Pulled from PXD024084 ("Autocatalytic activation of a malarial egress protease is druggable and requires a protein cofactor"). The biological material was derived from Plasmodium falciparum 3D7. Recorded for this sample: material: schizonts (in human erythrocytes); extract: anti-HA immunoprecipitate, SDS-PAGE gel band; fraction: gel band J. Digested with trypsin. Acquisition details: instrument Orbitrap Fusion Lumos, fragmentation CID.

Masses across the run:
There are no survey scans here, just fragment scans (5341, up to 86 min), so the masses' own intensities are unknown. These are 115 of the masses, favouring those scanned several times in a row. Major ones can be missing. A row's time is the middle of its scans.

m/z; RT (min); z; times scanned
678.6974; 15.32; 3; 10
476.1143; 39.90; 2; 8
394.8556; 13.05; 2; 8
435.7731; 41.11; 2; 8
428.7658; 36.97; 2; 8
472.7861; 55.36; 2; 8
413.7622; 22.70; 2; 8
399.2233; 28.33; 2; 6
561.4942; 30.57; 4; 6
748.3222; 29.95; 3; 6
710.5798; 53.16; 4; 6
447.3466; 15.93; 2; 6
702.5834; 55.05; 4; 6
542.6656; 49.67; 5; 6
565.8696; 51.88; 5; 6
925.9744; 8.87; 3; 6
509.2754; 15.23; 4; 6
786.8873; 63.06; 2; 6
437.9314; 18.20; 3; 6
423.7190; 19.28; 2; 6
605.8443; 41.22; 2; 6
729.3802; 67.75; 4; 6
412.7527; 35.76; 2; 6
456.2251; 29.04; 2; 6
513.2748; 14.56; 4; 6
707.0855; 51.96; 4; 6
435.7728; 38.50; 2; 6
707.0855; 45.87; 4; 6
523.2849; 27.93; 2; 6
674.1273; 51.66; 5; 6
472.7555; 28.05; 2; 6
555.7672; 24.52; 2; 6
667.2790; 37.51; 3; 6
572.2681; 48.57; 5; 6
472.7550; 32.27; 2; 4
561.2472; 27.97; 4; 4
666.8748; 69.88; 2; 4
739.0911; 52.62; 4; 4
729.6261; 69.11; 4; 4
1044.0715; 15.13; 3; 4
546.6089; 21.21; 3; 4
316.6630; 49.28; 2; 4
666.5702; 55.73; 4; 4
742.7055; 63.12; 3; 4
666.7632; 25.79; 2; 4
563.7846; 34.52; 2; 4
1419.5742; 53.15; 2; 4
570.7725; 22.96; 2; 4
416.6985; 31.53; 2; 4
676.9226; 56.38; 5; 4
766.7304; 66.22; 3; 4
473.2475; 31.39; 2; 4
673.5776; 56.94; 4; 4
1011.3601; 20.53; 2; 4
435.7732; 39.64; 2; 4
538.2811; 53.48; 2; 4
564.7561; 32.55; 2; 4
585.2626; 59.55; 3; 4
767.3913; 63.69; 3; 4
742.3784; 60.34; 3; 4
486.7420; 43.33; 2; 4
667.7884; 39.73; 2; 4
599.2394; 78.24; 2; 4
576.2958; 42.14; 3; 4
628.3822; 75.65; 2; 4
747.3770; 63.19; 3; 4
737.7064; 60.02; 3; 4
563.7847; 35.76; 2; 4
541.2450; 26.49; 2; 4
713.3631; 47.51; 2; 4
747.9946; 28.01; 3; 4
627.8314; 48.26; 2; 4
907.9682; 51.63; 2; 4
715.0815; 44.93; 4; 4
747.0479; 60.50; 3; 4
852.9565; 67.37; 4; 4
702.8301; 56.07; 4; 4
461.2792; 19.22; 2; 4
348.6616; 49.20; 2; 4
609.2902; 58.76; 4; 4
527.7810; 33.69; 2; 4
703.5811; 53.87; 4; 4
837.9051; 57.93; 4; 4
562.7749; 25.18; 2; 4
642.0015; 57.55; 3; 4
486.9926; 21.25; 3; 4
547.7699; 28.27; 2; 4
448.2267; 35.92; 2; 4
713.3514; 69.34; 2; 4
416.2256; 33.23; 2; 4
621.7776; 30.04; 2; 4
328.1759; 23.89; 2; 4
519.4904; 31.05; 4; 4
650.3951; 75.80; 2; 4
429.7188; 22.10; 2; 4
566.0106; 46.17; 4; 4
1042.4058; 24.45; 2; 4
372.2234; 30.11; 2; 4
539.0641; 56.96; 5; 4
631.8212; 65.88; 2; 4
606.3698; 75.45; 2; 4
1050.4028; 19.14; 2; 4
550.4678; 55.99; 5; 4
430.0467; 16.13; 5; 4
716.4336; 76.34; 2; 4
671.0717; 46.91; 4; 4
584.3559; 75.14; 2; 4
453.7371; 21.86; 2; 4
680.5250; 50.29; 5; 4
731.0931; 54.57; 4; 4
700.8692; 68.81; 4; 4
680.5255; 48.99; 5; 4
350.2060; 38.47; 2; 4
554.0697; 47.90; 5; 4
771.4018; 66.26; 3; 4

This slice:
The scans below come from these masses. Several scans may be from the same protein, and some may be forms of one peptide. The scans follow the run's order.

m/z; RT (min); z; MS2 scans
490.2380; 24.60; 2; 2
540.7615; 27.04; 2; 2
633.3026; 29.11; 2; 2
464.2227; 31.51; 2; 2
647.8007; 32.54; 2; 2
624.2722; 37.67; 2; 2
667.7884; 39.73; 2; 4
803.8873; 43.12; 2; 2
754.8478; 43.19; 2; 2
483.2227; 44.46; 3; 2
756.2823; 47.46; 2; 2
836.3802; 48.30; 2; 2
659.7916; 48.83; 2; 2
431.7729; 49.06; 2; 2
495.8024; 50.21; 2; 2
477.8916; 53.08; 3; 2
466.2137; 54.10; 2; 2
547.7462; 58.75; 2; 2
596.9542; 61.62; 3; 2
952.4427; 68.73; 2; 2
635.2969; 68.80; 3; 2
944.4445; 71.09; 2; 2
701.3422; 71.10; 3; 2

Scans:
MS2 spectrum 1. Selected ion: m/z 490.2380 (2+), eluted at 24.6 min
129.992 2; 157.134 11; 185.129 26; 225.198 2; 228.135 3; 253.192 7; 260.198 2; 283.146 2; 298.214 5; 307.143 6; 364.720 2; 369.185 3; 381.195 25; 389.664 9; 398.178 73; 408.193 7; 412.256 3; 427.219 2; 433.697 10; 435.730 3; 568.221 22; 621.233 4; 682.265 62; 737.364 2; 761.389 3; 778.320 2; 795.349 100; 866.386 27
Ranked matches:
- IALNC[Carbamidomethyl]TC[Carbamidomethyl]K, near certain, 99%
Source protein: Merozoite surface protein MSA180 (PF3D7_1014100, Q8IJQ4)
Matched peaks:
a2 157.134
b2 185.129
internal LN 228.135
b3 298.214
y2 307.143
y6-NH3^2 389.664
y6^2 398.178
y3 408.193
b4 412.256
y7^2 433.697
y4 568.221
y5 682.265
y6-NH3 778.320
y6 795.349
y7 866.386

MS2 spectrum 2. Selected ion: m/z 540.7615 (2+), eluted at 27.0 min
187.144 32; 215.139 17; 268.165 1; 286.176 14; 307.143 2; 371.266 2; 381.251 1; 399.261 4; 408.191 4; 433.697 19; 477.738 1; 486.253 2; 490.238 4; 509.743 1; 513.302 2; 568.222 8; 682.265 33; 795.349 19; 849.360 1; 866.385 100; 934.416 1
Compared with scan 1, the neutral mass is about 101.05 Da heavier. Recurring here: scan 1's y2, y3, y4, y5, y6, y7 and y7^2. Moved by the same mass: scan 1's b2 to 286.176 (b3 here), b3 to 399.261 (b4 here), b4 to 513.302 (b5 here).
Ranked matches:
- TIALNC[Carbamidomethyl]TC[Carbamidomethyl]K, near certain, 99%
Source protein: Merozoite surface protein MSA180 (PF3D7_1014100, Q8IJQ4)
Matched peaks:
a2 187.144
b2 215.139
b3-H2O 268.165
b3 286.176
y2 307.143
a4 371.266
b4-H2O 381.251
b4 399.261
y3 408.191
y7^2 433.697
y8^2 490.238
b5 513.302
y4 568.222
y5 682.265
y6 795.349
y7-NH3 849.360
y7 866.385
b8 934.416

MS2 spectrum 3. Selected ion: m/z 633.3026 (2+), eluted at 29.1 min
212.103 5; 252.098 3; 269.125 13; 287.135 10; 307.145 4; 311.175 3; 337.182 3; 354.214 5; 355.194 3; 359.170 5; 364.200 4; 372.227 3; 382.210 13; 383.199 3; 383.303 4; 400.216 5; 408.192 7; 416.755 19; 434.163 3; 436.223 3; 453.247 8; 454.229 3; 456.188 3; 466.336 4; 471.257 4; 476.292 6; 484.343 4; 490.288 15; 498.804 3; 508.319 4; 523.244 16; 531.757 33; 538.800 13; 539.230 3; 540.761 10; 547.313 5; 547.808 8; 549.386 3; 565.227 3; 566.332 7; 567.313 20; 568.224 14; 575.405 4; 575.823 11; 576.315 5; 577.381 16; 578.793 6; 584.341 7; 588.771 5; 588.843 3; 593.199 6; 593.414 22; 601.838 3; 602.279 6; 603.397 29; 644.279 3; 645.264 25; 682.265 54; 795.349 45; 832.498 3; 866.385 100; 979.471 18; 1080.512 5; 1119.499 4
Relative to scan 2, the neutral mass is about 185.08 Da heavier. Shared peaks include that scan's y2, y3, y4, y5, y6 and y7. Shifted by that mass: that scan's b2 to 400.216 (b4 here), b3 to 471.257 (b5 here), b4 to 584.341 (b6 here), b8 to 1119.499 (b10 here).
Ranked matches:
- ANTIALNC[Carbamidomethyl]TC[Carbamidomethyl]K, near certain, 99%
Source protein: Merozoite surface protein MSA180 (PF3D7_1014100, Q8IJQ4)
Matched peaks:
b3-H2O 269.125
b3 287.135
y2 307.145
a4 372.227
b4-H2O 382.210
b4 400.216
y3 408.192
b5-H2O 453.247
b5-NH3 454.229
b5 471.257
y9-H2O^2 531.757
y9^2 540.761
b6-H2O 566.332
b6-NH3 567.313
y4 568.224
b6 584.341
y5 682.265
y6 795.349
y7 866.385
y8 979.471
y9 1080.512
b10 1119.499

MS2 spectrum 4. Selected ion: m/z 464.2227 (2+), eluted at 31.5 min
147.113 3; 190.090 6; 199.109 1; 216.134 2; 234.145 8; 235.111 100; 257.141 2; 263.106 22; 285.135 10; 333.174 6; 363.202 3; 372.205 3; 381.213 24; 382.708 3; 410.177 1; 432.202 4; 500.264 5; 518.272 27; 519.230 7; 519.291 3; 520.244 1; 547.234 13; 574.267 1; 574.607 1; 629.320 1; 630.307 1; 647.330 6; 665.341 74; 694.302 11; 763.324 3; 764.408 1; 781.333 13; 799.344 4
Ranked matches:
- M[Dioxidation]VFHFSK, very likely, 90%
Source protein: Merozoite surface protein MSA180 (PF3D7_1014100, Q8IJQ4)
Matched peaks:
y1 147.113
y2-H2O 216.134
y2 234.145
a2 235.111
internal FH-CO 257.141
b2 263.106
internal FH 285.135
y5^2 333.174
y3-H2O 363.202
y3 381.213
y6^2 382.708
b3 410.177
internal FHF 432.202
y4-H2O 500.264
y4 518.272
b4 547.234
y5-H2O 647.330
y5 665.341
b5 694.302
b6-H2O 763.324
y6 764.408
b6 781.333

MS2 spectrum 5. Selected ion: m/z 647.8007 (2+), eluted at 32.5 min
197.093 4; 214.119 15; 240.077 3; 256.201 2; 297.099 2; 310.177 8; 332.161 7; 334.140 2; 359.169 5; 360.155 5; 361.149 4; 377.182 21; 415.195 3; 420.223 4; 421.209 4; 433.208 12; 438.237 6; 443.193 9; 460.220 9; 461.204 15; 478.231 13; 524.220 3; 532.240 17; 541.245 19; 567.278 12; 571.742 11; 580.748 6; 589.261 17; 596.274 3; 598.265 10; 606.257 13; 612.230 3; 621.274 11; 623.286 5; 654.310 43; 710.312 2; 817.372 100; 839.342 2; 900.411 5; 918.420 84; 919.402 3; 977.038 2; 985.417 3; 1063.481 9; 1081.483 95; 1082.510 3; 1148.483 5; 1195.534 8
Ranked matches:
- VNYTYSEQYK, near certain, 99%
Source protein: Merozoite surface protein MSA180 (PF3D7_1014100, Q8IJQ4)
Matched peaks:
b2-NH3 197.093
b2 214.119
y2 310.177
b3-H2O 359.169
b3-NH3 360.155
b3 377.182
y3-H2O 420.223
y3-NH3 421.209
y3 438.237
b4-H2O 460.220
b4-NH3 461.204
b4 478.231
y8-H2O^2 532.240
y8^2 541.245
y4 567.278
y9-H2O^2 589.261
y9^2 598.265
b5-H2O 623.286
y5 654.310
b6-H2O 710.312
y6 817.372
y7-H2O 900.411
y7 918.420
y8-H2O 1063.481
y8 1081.483
b9 1148.483
y9 1195.534

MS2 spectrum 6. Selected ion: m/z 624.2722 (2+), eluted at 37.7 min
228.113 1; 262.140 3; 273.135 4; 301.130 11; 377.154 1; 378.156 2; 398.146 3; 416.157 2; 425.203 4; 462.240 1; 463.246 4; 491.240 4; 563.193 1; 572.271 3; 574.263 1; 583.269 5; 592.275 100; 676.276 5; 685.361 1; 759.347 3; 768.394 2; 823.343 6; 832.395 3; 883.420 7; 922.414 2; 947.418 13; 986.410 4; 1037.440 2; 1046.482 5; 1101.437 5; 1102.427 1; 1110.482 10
Ranked matches:
- HYDM[Oxidation]IFYDK, near certain, 99%
Source protein: Merozoite surface protein MSA180 (PF3D7_1014100, Q8IJQ4)
Matched peaks:
y2 262.140
a2 273.135
b2 301.130
b3-H2O 398.146
b3 416.157
y3 425.203
b4 563.193
y4 572.271
prec-CH4SO^2 592.275
b5 676.276
y5 685.361
b6-CH4SO 759.347
y6-CH4SO 768.394
b6 823.343
y6 832.395
y7-CH4SO 883.420
b7-CH4SO 922.414
y7 947.418
b7 986.410
b8-CH4SO 1037.440
y8-CH4SO 1046.482
b8 1101.437
y8 1110.482

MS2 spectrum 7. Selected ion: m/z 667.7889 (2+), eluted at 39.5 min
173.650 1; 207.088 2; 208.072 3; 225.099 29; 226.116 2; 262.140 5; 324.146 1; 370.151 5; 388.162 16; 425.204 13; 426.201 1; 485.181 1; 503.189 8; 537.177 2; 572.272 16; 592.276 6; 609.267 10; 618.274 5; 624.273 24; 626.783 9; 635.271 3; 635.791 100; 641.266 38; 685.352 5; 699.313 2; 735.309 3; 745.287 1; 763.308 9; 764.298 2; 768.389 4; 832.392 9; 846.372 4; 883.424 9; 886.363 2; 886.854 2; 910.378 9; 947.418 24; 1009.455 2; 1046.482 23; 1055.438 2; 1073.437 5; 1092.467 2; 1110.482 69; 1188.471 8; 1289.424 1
Compared with scan 6, the neutral mass is about 87.03 Da heavier. The peaks in common include that scan's y2, y3, y4, y5, y6, y7 and y8. Shifted by that mass: that scan's b2 to 388.162 (b3 here), b3 to 503.189 (b4 here), b5 to 763.308 (b6 here), b6 to 910.378 (b7 here), b7 to 1073.437 (b8 here).
Ranked matches:
- SHYDM[Oxidation]IFYDK, near certain, 99%
Source protein: Merozoite surface protein MSA180 (PF3D7_1014100, Q8IJQ4)
Matched peaks:
b2-H2O 207.088
b2 225.099
y2 262.140
b3-H2O 370.151
b3 388.162
y3 425.204
b4-H2O 485.181
b4 503.189
y4 572.272
y9-CH4SO^2 592.276
y9^2 624.273
prec-CH4SO^2 635.791
y5 685.352
b6-CH4SO 699.313
a6 735.309
b6 763.308
y6-CH4SO 768.389
y6 832.392
y7-CH4SO 883.424
b7 910.378
y7 947.418
y8-CH4SO 1046.482
b8-H2O 1055.438
b8 1073.437
y8-H2O 1092.467
y8 1110.482
b9 1188.471

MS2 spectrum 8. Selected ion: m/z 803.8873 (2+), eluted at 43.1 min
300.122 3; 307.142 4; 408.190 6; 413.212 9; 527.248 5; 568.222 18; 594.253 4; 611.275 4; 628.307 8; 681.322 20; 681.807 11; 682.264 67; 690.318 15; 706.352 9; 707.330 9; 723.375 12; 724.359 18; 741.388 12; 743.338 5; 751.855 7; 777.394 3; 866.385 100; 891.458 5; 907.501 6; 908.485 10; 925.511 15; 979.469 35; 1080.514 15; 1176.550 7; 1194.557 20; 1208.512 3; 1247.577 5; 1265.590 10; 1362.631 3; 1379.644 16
Compared with scan 3, the neutral mass is about 341.17 Da heavier. Recurring here: that scan's y2, y3, y4, y5, y7, y8 and y9. Moved by the same mass: scan 3's b3 to 628.307 (b6 here), b4 to 741.388 (b7 here), b6 to 925.511 (b9 here).
Ranked matches:
- NINANTIALNC[Carbamidomethyl]TC[Carbamidomethyl]K, near certain, 99%
Source protein: Merozoite surface protein MSA180 (PF3D7_1014100, Q8IJQ4)
Matched peaks:
y2 307.142
y3 408.190
b4 413.212
y4 568.222
b6-NH3 611.275
b6 628.307
y12-H2O^2 681.322
y12-NH3^2 681.807
y5 682.264
y12^2 690.318
b7-H2O 723.375
b7-NH3 724.359
b7 741.388
y7 866.385
b9-H2O 907.501
b9-NH3 908.485
b9 925.511
y8 979.469
y9 1080.514
y10-H2O 1176.550
y10 1194.557
y11-H2O 1247.577
y11 1265.590
y12 1379.644

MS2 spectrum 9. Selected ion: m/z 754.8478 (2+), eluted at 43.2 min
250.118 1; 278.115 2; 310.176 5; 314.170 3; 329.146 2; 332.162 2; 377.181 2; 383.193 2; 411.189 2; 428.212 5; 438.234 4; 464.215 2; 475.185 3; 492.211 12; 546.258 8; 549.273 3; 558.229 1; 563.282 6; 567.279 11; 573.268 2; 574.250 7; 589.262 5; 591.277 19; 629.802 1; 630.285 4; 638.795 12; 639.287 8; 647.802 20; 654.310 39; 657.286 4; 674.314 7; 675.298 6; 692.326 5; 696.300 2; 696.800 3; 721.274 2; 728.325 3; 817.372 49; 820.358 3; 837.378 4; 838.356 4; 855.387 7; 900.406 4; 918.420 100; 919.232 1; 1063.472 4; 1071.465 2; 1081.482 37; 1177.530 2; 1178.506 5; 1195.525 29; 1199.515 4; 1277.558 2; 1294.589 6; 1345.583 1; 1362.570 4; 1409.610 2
Against scan 5, this peptide measures about 214.09 Da heavier. The peaks in common include scan 5's y2, y3, y4, y5, y6, y7, y8 and y9. Shifted by that mass: scan 5's b2 to 428.212 (b4 here), b3 to 591.277 (b5 here), b4 to 692.326 (b6 here), b9 to 1362.570 (b11 here).
Ranked matches:
- VDVNYTYSEQYK, near certain, 99%
Source protein: Merozoite surface protein MSA180 (PF3D7_1014100, Q8IJQ4)
Matched peaks:
internal NY-CO 250.118
internal NY 278.115
y2 310.176
b3 314.170
internal DVN 329.146
internal VNY 377.181
b4-NH3 411.189
b4 428.212
y3 438.234
internal DVNY 492.211
y4-H2O 549.273
a5 563.282
y4 567.279
b5-H2O 573.268
b5-NH3 574.250
y9-H2O^2 589.262
b5 591.277
y10-H2O^2 638.795
y10-NH3^2 639.287
y10^2 647.802
y5 654.310
b6-H2O 674.314
b6-NH3 675.298
b6 692.326
y11-H2O^2 696.300
y11-NH3^2 696.800
y6 817.372
b7-H2O 837.378
b7-NH3 838.356
b7 855.387
y7-H2O 900.406
y7 918.420
y8-H2O 1063.472
b9 1071.465
y8 1081.482
y9-H2O 1177.530
y9-NH3 1178.506
y9 1195.525
b10 1199.515
y10-NH3 1277.558
y10 1294.589
b11 1362.570
y11 1409.610

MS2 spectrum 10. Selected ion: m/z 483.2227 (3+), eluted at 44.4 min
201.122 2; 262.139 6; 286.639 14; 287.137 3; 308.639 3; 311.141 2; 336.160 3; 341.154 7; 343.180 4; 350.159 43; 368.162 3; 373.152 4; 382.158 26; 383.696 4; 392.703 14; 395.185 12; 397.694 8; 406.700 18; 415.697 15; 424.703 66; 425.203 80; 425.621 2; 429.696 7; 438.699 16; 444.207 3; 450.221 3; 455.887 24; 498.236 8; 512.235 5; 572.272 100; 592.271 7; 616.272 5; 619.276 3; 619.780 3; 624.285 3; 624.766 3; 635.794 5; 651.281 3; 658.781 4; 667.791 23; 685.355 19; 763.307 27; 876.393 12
Against scan 7, the neutral mass is about 113.08 Da heavier. The peaks in common include scan 7's y2, y3, y4 and y5. Shifted by that mass: that scan's b4 to 616.272 (b5 here), b6 to 876.393 (b7 here).
Ranked matches:
- LSHYDM[Oxidation]IFYDK, near certain, 99%
Source protein: Merozoite surface protein MSA180 (PF3D7_1014100, Q8IJQ4)
Matched peaks:
b2 201.122
y2 262.139
y4^2 286.639
b5^2 308.639
internal FY 311.141
y5^2 343.180
b6-H2O^2 373.152
b6^2 382.158
y3 425.203
b7-H2O^2 429.696
b7^2 438.699
b8^2 512.235
y4 572.272
b5 616.272
y10-CH4SO^2 635.794
b10^2 651.281
y10-H2O^2 658.781
y10^2 667.791
y5 685.355
b6 763.307
b7 876.393

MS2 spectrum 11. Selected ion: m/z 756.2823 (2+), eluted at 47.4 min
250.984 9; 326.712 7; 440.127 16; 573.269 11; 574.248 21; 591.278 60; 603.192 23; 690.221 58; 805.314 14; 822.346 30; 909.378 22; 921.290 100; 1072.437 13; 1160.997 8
Ranked matches:
- FTENVC[Carbamidomethyl]ASYC[Carbamidomethyl]M[Oxidation]N, very likely, 90%
Source protein: Merozoite surface protein MSA180 (PF3D7_1014100, Q8IJQ4)
Matched peaks:
y3 440.127
b5-H2O 573.269
b5-NH3 574.248
b5 591.278
y4 603.192
y5 690.221
b7-NH3 805.314
b7 822.346
b8 909.378
y7 921.290
b9 1072.437

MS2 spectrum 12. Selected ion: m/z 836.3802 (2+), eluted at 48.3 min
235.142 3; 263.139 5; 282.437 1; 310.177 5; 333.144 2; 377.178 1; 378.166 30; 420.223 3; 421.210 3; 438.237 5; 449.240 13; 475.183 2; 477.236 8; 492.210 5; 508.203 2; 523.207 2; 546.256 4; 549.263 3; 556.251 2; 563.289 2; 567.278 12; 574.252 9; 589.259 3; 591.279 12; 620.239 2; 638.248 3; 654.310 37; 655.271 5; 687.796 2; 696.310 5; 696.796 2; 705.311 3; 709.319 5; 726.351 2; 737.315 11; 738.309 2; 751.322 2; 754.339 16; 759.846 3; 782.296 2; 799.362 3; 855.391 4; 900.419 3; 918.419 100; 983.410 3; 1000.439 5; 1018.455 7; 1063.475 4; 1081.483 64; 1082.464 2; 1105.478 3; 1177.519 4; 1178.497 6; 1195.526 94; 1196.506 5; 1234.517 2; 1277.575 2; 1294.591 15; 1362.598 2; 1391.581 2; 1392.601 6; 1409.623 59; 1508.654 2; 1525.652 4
Compared with scan 9, the neutral mass is about 163.06 Da heavier. The peaks in common include that scan's y3, y4, y5, y7, y8, y9, y10 and y11. Shifted by that mass: that scan's b3 to 477.236 (b4 here), b4 to 591.279 (b5 here), b5 to 754.339 (b6 here), b6 to 855.391 (b7 here), b7 to 1018.455 (b8 here).
Ranked matches:
- YVDVNYTYSEQYK, near certain, 99%
Source protein: Merozoite surface protein MSA180 (PF3D7_1014100, Q8IJQ4)
Matched peaks:
a2 235.142
b2 263.139
y2 310.177
b3 378.166
y3-H2O 420.223
y3-NH3 421.210
y3 438.237
a4 449.240
b4 477.236
internal DVNY 492.210
internal YSEQ 508.203
y4-H2O 549.263
y4 567.278
b5-NH3 574.252
y9-H2O^2 589.259
b5 591.279
y5 654.310
y11-H2O^2 696.310
y11-NH3^2 696.796
y11^2 705.311
a6 726.351
b6-NH3 737.315
b6 754.339
y6-H2O 799.362
b7 855.391
y7-H2O 900.419
y7 918.419
b8-H2O 1000.439
b8 1018.455
y8-H2O 1063.475
y8 1081.483
b9 1105.478
y9-H2O 1177.519
y9-NH3 1178.497
y9 1195.526
b10 1234.517
y10-NH3 1277.575
y10 1294.591
b11 1362.598
y11-NH3 1392.601
y11 1409.623
b12 1525.652

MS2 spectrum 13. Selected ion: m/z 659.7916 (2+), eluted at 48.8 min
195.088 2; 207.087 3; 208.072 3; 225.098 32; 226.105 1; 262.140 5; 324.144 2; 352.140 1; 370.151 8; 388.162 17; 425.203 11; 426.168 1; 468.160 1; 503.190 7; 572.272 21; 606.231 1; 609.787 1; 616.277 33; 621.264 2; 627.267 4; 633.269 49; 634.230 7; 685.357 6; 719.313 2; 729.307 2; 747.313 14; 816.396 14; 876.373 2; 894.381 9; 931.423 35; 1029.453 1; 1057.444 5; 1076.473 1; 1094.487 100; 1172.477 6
Relative to scan 7, the neutral mass is about 15.99 Da lighter. The peaks in common include scan 7's b2, b3, b4, y2, y3, y4 and y5. Moved by the same mass: that scan's b6 to 747.313, b7 to 894.381, b8 to 1057.444, b9 to 1172.477, y6 to 816.396.
Ranked matches:
- SHYDMIFYDK, near certain, 99%
Source protein: Merozoite surface protein MSA180 (PF3D7_1014100, Q8IJQ4)
Matched peaks:
b2-H2O 207.087
b2 225.098
y2 262.140
b3-H2O 370.151
b3 388.162
y3 425.203
internal FYD 426.168
b4 503.190
y4 572.272
a5 606.231
y9^2 616.277
b5 634.230
y5 685.357
b6-H2O 729.307
b6 747.313
y6 816.396
b7-H2O 876.373
b7 894.381
y7 931.423
a8 1029.453
b8 1057.444
y8-H2O 1076.473
y8 1094.487
b9 1172.477

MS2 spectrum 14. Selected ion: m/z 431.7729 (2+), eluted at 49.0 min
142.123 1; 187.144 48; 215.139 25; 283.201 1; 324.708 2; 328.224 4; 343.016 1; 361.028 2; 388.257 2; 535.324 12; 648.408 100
Ranked matches:
- TIIFIQK, very likely, 90%
Source protein: Merozoite surface protein MSA180 (PF3D7_1014100, Q8IJQ4)
Matched peaks:
a2 187.144
b2 215.139
y5^2 324.708
b3 328.224
y3 388.257
y4 535.324
y5 648.408

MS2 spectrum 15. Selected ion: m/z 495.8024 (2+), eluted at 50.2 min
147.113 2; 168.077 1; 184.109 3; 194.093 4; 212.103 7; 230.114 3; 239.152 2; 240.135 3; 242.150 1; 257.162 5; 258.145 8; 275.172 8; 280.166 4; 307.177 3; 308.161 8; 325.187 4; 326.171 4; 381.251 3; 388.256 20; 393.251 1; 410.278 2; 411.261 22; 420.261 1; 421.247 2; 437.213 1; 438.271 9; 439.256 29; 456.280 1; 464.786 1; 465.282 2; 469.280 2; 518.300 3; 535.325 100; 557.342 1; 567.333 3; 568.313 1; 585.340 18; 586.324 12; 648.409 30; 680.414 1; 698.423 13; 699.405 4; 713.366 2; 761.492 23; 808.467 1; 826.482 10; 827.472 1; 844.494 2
Compared with scan 14, the neutral mass is about 128.06 Da heavier. The peaks in common include scan 14's y3, y4 and y5. Shifted by that mass: scan 14's b3 to 456.280 (b4 here).
Ranked matches:
- QTIIFIQK, near certain, 99%
Source protein: Merozoite surface protein MSA180 (PF3D7_1014100, Q8IJQ4)
Matched peaks:
y1 147.113
b2-H2O 212.103
b2 230.114
internal IQ 242.150
y2-H2O 257.162
y2-NH3 258.145
y2 275.172
b3-H2O 325.187
b3-NH3 326.171
y6^2 381.251
y3 388.256
b4-H2O 438.271
b4-NH3 439.256
b4 456.280
y4-NH3 518.300
y4 535.325
b5-H2O 585.340
b5-NH3 586.324
y5 648.409
b6-H2O 698.423
b6-NH3 699.405
y6 761.492
b7-H2O 826.482
b7-NH3 827.472
b7 844.494

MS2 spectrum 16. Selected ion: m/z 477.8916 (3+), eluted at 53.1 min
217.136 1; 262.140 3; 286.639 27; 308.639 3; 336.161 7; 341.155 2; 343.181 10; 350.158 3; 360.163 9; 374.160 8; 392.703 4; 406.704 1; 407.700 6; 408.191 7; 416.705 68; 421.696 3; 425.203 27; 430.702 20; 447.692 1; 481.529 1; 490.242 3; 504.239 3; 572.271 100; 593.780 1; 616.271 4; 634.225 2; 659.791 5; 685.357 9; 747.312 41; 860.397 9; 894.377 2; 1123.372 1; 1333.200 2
Relative to scan 10, this peptide measures about 15.99 Da lighter. Shared peaks include scan 10's b5, b5^2, y2, y3, y4, y4^2, y5 and y5^2. Moved by the same mass, divided by the ion's charge: scan 10's b6 to 747.312, b6^2 to 374.160, b7 to 860.397, b7^2 to 430.702, b8^2 to 504.239.
Ranked matches:
- LSHYDMIFYDK, near certain, 99%
Source protein: Merozoite surface protein MSA180 (PF3D7_1014100, Q8IJQ4)
Matched peaks:
y2 262.140
y4^2 286.639
b5^2 308.639
y5^2 343.181
b6^2 374.160
b7-H2O^2 421.696
y3 425.203
b7^2 430.702
b8^2 504.239
y4 572.271
b5 616.271
y10^2 659.791
y5 685.357
b6 747.312
b7 860.397

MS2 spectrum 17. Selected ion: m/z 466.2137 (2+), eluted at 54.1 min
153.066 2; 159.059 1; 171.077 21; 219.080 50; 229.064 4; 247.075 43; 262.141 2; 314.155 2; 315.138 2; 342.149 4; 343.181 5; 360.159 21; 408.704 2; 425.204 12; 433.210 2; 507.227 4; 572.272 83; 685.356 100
Relative to scan 13, this peptide measures about 387.16 Da lighter. Recurring here: scan 13's y2, y3, y4 and y5. Shifted by that mass: that scan's b5 to 247.075 (b2 here), b6 to 360.159 (b3 here), b7 to 507.227 (b4 here).
Ranked matches:
- DMIFYDK, near certain, 99%
Source protein: Merozoite surface protein MSA180 (PF3D7_1014100, Q8IJQ4)
Matched peaks:
a2 219.080
b2-H2O 229.064
b2 247.075
y2 262.141
b3-H2O 342.149
y5^2 343.181
b3 360.159
y6^2 408.704
y3 425.204
b4 507.227
y4 572.272
y5 685.356

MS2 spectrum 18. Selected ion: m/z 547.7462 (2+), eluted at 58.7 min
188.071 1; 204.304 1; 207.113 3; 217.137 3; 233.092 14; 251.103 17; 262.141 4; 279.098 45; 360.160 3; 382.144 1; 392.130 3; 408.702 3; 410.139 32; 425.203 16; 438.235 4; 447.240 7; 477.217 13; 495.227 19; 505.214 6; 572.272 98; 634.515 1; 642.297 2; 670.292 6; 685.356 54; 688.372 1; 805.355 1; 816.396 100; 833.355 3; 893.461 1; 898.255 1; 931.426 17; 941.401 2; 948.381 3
Against scan 17, this peptide measures about 163.07 Da heavier. Shared peaks include that scan's y2, y3, y4, y5 and y6^2. Shifted by that mass: scan 17's b2 to 410.139 (b3 here), b4 to 670.292 (b5 here).
Ranked matches:
- YDMIFYDK, near certain, 99%
Source protein: Merozoite surface protein MSA180 (PF3D7_1014100, Q8IJQ4)
Matched peaks:
a2 251.103
y2 262.141
b2 279.098
internal DMI 360.160
a3 382.144
b3-H2O 392.130
y6^2 408.702
b3 410.139
y3 425.203
b4-H2O 505.214
y4 572.272
a5 642.297
b5 670.292
y5 685.356
a6 805.355
y6 816.396
b6 833.355
y7 931.426
b7 948.381

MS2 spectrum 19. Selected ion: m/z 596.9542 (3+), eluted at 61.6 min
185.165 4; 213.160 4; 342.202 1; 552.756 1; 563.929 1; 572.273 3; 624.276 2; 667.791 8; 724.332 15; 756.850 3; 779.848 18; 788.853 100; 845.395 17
Relative to scan 10, this peptide measures about 341.19 Da heavier. Recurring here: that scan's y4 and y10^2. Shifted by that mass, divided by the ion's charge: scan 10's b6^2 to 552.756 (b9^2 here).
Ranked matches:
- VLELSHYDM[Oxidation]IFYDK, near certain, 99%
Source protein: Merozoite surface protein MSA180 (PF3D7_1014100, Q8IJQ4)
Matched peaks:
a2 185.165
b2 213.160
b3 342.202
b9^2 552.756
y13^3 563.929
y4 572.273
y9^2 624.276
y10^2 667.791
y11^2 724.332
y12-CH4SO^2 756.850
y12-H2O^2 779.848
y12^2 788.853
y13^2 845.395

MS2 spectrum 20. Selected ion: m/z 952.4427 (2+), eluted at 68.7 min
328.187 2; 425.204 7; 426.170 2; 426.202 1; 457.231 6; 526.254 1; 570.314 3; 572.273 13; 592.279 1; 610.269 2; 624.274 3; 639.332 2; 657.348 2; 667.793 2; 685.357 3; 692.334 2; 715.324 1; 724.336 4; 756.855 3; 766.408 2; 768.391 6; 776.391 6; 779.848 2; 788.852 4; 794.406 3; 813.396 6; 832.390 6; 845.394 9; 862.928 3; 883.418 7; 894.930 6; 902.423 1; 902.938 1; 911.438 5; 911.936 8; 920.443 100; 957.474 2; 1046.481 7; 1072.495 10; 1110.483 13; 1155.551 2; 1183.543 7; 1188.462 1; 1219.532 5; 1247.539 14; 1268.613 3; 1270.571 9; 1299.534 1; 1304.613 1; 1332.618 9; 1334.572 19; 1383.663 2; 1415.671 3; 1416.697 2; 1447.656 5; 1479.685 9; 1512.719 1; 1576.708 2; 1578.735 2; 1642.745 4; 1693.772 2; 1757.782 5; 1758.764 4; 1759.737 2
Against scan 19, the neutral mass is about 115.03 Da heavier. Recurring here: scan 19's y4, y9^2, y10^2, y11^2, y12^2 and y13^2. Shifted by that mass, divided by the ion's charge: scan 19's b2 to 328.187 (b3 here), b3 to 457.231 (b4 here), b9^2 to 610.269 (b10^2 here).
Ranked matches:
- DVLELSHYDM[Oxidation]IFYDK, near certain, 99%
Source protein: Merozoite surface protein MSA180 (PF3D7_1014100, Q8IJQ4)
Matched peaks:
b3 328.187
y3 425.204
b4 457.231
b5 570.314
y4 572.273
y9-CH4SO^2 592.279
b10^2 610.269
y9^2 624.274
b6-H2O 639.332
b6 657.348
y10^2 667.793
y5 685.357
y11-CH4SO^2 692.334
y11-H2O^2 715.324
y11^2 724.336
y12-CH4SO^2 756.855
a7 766.408
y6-CH4SO 768.391
b7-H2O 776.391
y12-H2O^2 779.848
y12^2 788.852
b7 794.406
y13-CH4SO^2 813.396
y6 832.390
y13^2 845.394
y14-CH4SO^2 862.928
y7-CH4SO 883.418
y14^2 894.930
prec-CH4SO^2 920.443
b8 957.474
y8-CH4SO 1046.481
b9 1072.495
y8 1110.483
y9-CH4SO 1183.543
b10 1219.532
y9 1247.539
b11-CH4SO 1268.613
y10-CH4SO 1270.571
a11 1304.613
b11 1332.618
y10 1334.572
y11-CH4SO 1383.663
y11 1447.656
b12 1479.685
y12 1576.708
b13 1642.745
b14-CH4SO 1693.772
b14 1757.782

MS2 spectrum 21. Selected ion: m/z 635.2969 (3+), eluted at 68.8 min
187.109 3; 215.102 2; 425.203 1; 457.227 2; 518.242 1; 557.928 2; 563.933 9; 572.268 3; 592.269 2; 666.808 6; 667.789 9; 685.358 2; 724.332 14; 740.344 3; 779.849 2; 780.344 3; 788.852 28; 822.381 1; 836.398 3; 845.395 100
Same neutral mass as scan 20, at another charge and at about the same time. Shared peaks include that scan's b4, y3, y4, y5, y10^2, y11^2, y12^2 and y13^2.
Ranked matches:
- DVLELSHYDM[Oxidation]IFYDK, near certain, 99%
Source protein: Merozoite surface protein MSA180 (PF3D7_1014100, Q8IJQ4)
Matched peaks:
a2 187.109
b2 215.102
y3 425.203
b4 457.227
y13^3 563.933
y4 572.268
b11^2 666.808
y10^2 667.789
y5 685.358
y11^2 724.332
b12^2 740.344
y12-H2O^2 779.849
y12-NH3^2 780.344
y12^2 788.852
y13^2 845.395

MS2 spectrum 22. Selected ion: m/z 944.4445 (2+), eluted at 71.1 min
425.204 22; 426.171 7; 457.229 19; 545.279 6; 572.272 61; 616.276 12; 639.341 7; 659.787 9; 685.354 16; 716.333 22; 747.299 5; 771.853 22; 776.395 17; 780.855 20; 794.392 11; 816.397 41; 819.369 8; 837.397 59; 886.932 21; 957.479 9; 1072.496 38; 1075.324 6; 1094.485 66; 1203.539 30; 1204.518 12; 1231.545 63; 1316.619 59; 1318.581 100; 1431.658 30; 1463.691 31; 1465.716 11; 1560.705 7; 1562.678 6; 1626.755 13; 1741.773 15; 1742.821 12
Relative to scan 21, the neutral mass is about 15.99 Da lighter. Recurring here: scan 21's b4, y3, y4 and y5. Moved by the same mass, divided by the ion's charge: scan 21's y10^2 to 659.787, y11^2 to 716.333, y12^2 to 780.855, y13^2 to 837.397.
Ranked matches:
- DVLELSHYDMIFYDK, near certain, 99%
Source protein: Merozoite surface protein MSA180 (PF3D7_1014100, Q8IJQ4)
Matched peaks:
y3 425.204
b4 457.229
y4 572.272
y9^2 616.276
b6-H2O 639.341
y10^2 659.787
y5 685.354
y11^2 716.333
y12-H2O^2 771.853
b7-H2O 776.395
y12^2 780.855
y6 816.397
y13^2 837.397
y14^2 886.932
b9 1072.496
y8 1094.485
b10 1203.539
y9 1231.545
b11 1316.619
y10 1318.581
y11 1431.658
b12 1463.691
y12 1560.705
b13 1626.755
b14 1741.773

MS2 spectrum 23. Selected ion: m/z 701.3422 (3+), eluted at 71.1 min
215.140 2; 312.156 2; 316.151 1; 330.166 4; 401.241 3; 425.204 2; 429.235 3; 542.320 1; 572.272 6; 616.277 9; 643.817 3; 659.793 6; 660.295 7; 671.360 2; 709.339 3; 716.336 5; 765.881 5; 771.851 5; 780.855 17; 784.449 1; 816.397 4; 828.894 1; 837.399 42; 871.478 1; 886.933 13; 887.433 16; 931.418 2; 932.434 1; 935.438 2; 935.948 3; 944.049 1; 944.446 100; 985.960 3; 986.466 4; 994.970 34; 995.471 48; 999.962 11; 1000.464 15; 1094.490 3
Against scan 22, the neutral mass is about 214.13 Da heavier. The peaks in common include that scan's y6, y8, y9^2, y10^2, y11^2, y12^2, y13^2 and y14^2. Shifted by that mass: scan 22's b4 to 671.360 (b6 here).
Ranked matches:
- ITDVLELSHYDMIFYDK, near certain, 99%
Source protein: Merozoite surface protein MSA180 (PF3D7_1014100, Q8IJQ4)
Matched peaks:
b2 215.140
b3-H2O 312.156
internal TDV 316.151
b3 330.166
a4 401.241
y3 425.204
b4 429.235
b5 542.320
y4 572.272
y9^2 616.277
b11^2 643.817
y10^2 659.793
y10^2 13C 660.295
b6 671.360
b12^2 709.339
y11^2 716.336
b13^2 765.881
y12-H2O^2 771.851
y12^2 780.855
b7 784.449
y6 816.397
y13^2 837.399
b8 871.478
y14^2 886.933
y14^2 13C 887.433
y7 931.418
y15-H2O^2 935.438
y15-H2O^2 13C 935.948
y15^2 944.446
y16-H2O^2 985.960
y16-NH3^2 986.466
y16^2 994.970
y16^2 13C 995.471
y8 1094.490

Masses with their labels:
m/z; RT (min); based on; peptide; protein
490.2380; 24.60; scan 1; IALNC[Carbamidomethyl]TC[Carbamidomethyl]K; Merozoite surface protein MSA180 (Q8IJQ4)
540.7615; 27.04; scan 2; TIALNC[Carbamidomethyl]TC[Carbamidomethyl]K; Merozoite surface protein MSA180 (Q8IJQ4)
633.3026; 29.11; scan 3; ANTIALNC[Carbamidomethyl]TC[Carbamidomethyl]K; Merozoite surface protein MSA180 (Q8IJQ4)
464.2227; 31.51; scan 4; M[Dioxidation]VFHFSK; Merozoite surface protein MSA180 (Q8IJQ4)
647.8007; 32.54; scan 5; VNYTYSEQYK; Merozoite surface protein MSA180 (Q8IJQ4)
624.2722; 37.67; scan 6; HYDM[Oxidation]IFYDK; Merozoite surface protein MSA180 (Q8IJQ4)
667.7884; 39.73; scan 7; SHYDM[Oxidation]IFYDK; Merozoite surface protein MSA180 (Q8IJQ4)
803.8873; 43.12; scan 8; NINANTIALNC[Carbamidomethyl]TC[Carbamidomethyl]K; Merozoite surface protein MSA180 (Q8IJQ4)
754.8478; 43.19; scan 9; VDVNYTYSEQYK; Merozoite surface protein MSA180 (Q8IJQ4)
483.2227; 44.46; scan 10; LSHYDM[Oxidation]IFYDK; Merozoite surface protein MSA180 (Q8IJQ4)
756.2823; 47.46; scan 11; FTENVC[Carbamidomethyl]ASYC[Carbamidomethyl]M[Oxidation]N; Merozoite surface protein MSA180 (Q8IJQ4)
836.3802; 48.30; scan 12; YVDVNYTYSEQYK; Merozoite surface protein MSA180 (Q8IJQ4)
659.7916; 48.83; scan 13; SHYDMIFYDK; Merozoite surface protein MSA180 (Q8IJQ4)
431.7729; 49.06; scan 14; TIIFIQK; Merozoite surface protein MSA180 (Q8IJQ4)
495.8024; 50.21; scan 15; QTIIFIQK; Merozoite surface protein MSA180 (Q8IJQ4)
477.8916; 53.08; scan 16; LSHYDMIFYDK; Merozoite surface protein MSA180 (Q8IJQ4)
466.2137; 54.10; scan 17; DMIFYDK; Merozoite surface protein MSA180 (Q8IJQ4)
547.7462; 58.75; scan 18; YDMIFYDK; Merozoite surface protein MSA180 (Q8IJQ4)
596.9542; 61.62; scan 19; VLELSHYDM[Oxidation]IFYDK; Merozoite surface protein MSA180 (Q8IJQ4)
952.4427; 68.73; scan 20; DVLELSHYDM[Oxidation]IFYDK; Merozoite surface protein MSA180 (Q8IJQ4)
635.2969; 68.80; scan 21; DVLELSHYDM[Oxidation]IFYDK; Merozoite surface protein MSA180 (Q8IJQ4)
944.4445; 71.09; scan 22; DVLELSHYDMIFYDK; Merozoite surface protein MSA180 (Q8IJQ4)
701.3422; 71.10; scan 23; ITDVLELSHYDMIFYDK; Merozoite surface protein MSA180 (Q8IJQ4)

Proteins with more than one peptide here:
- Scans 1, 2, 3, 4, 5, 6, 7, 8, 9, 10, 11, 12, 13, 14, 15, 16, 17, 18, 19, 20, 21, 22 and 23: 19 peptides of Merozoite surface protein MSA180 (PF3D7_1014100, Q8IJQ4). These scans cover residues 556-599, 625-638 and 640-652 of its 1455 residues.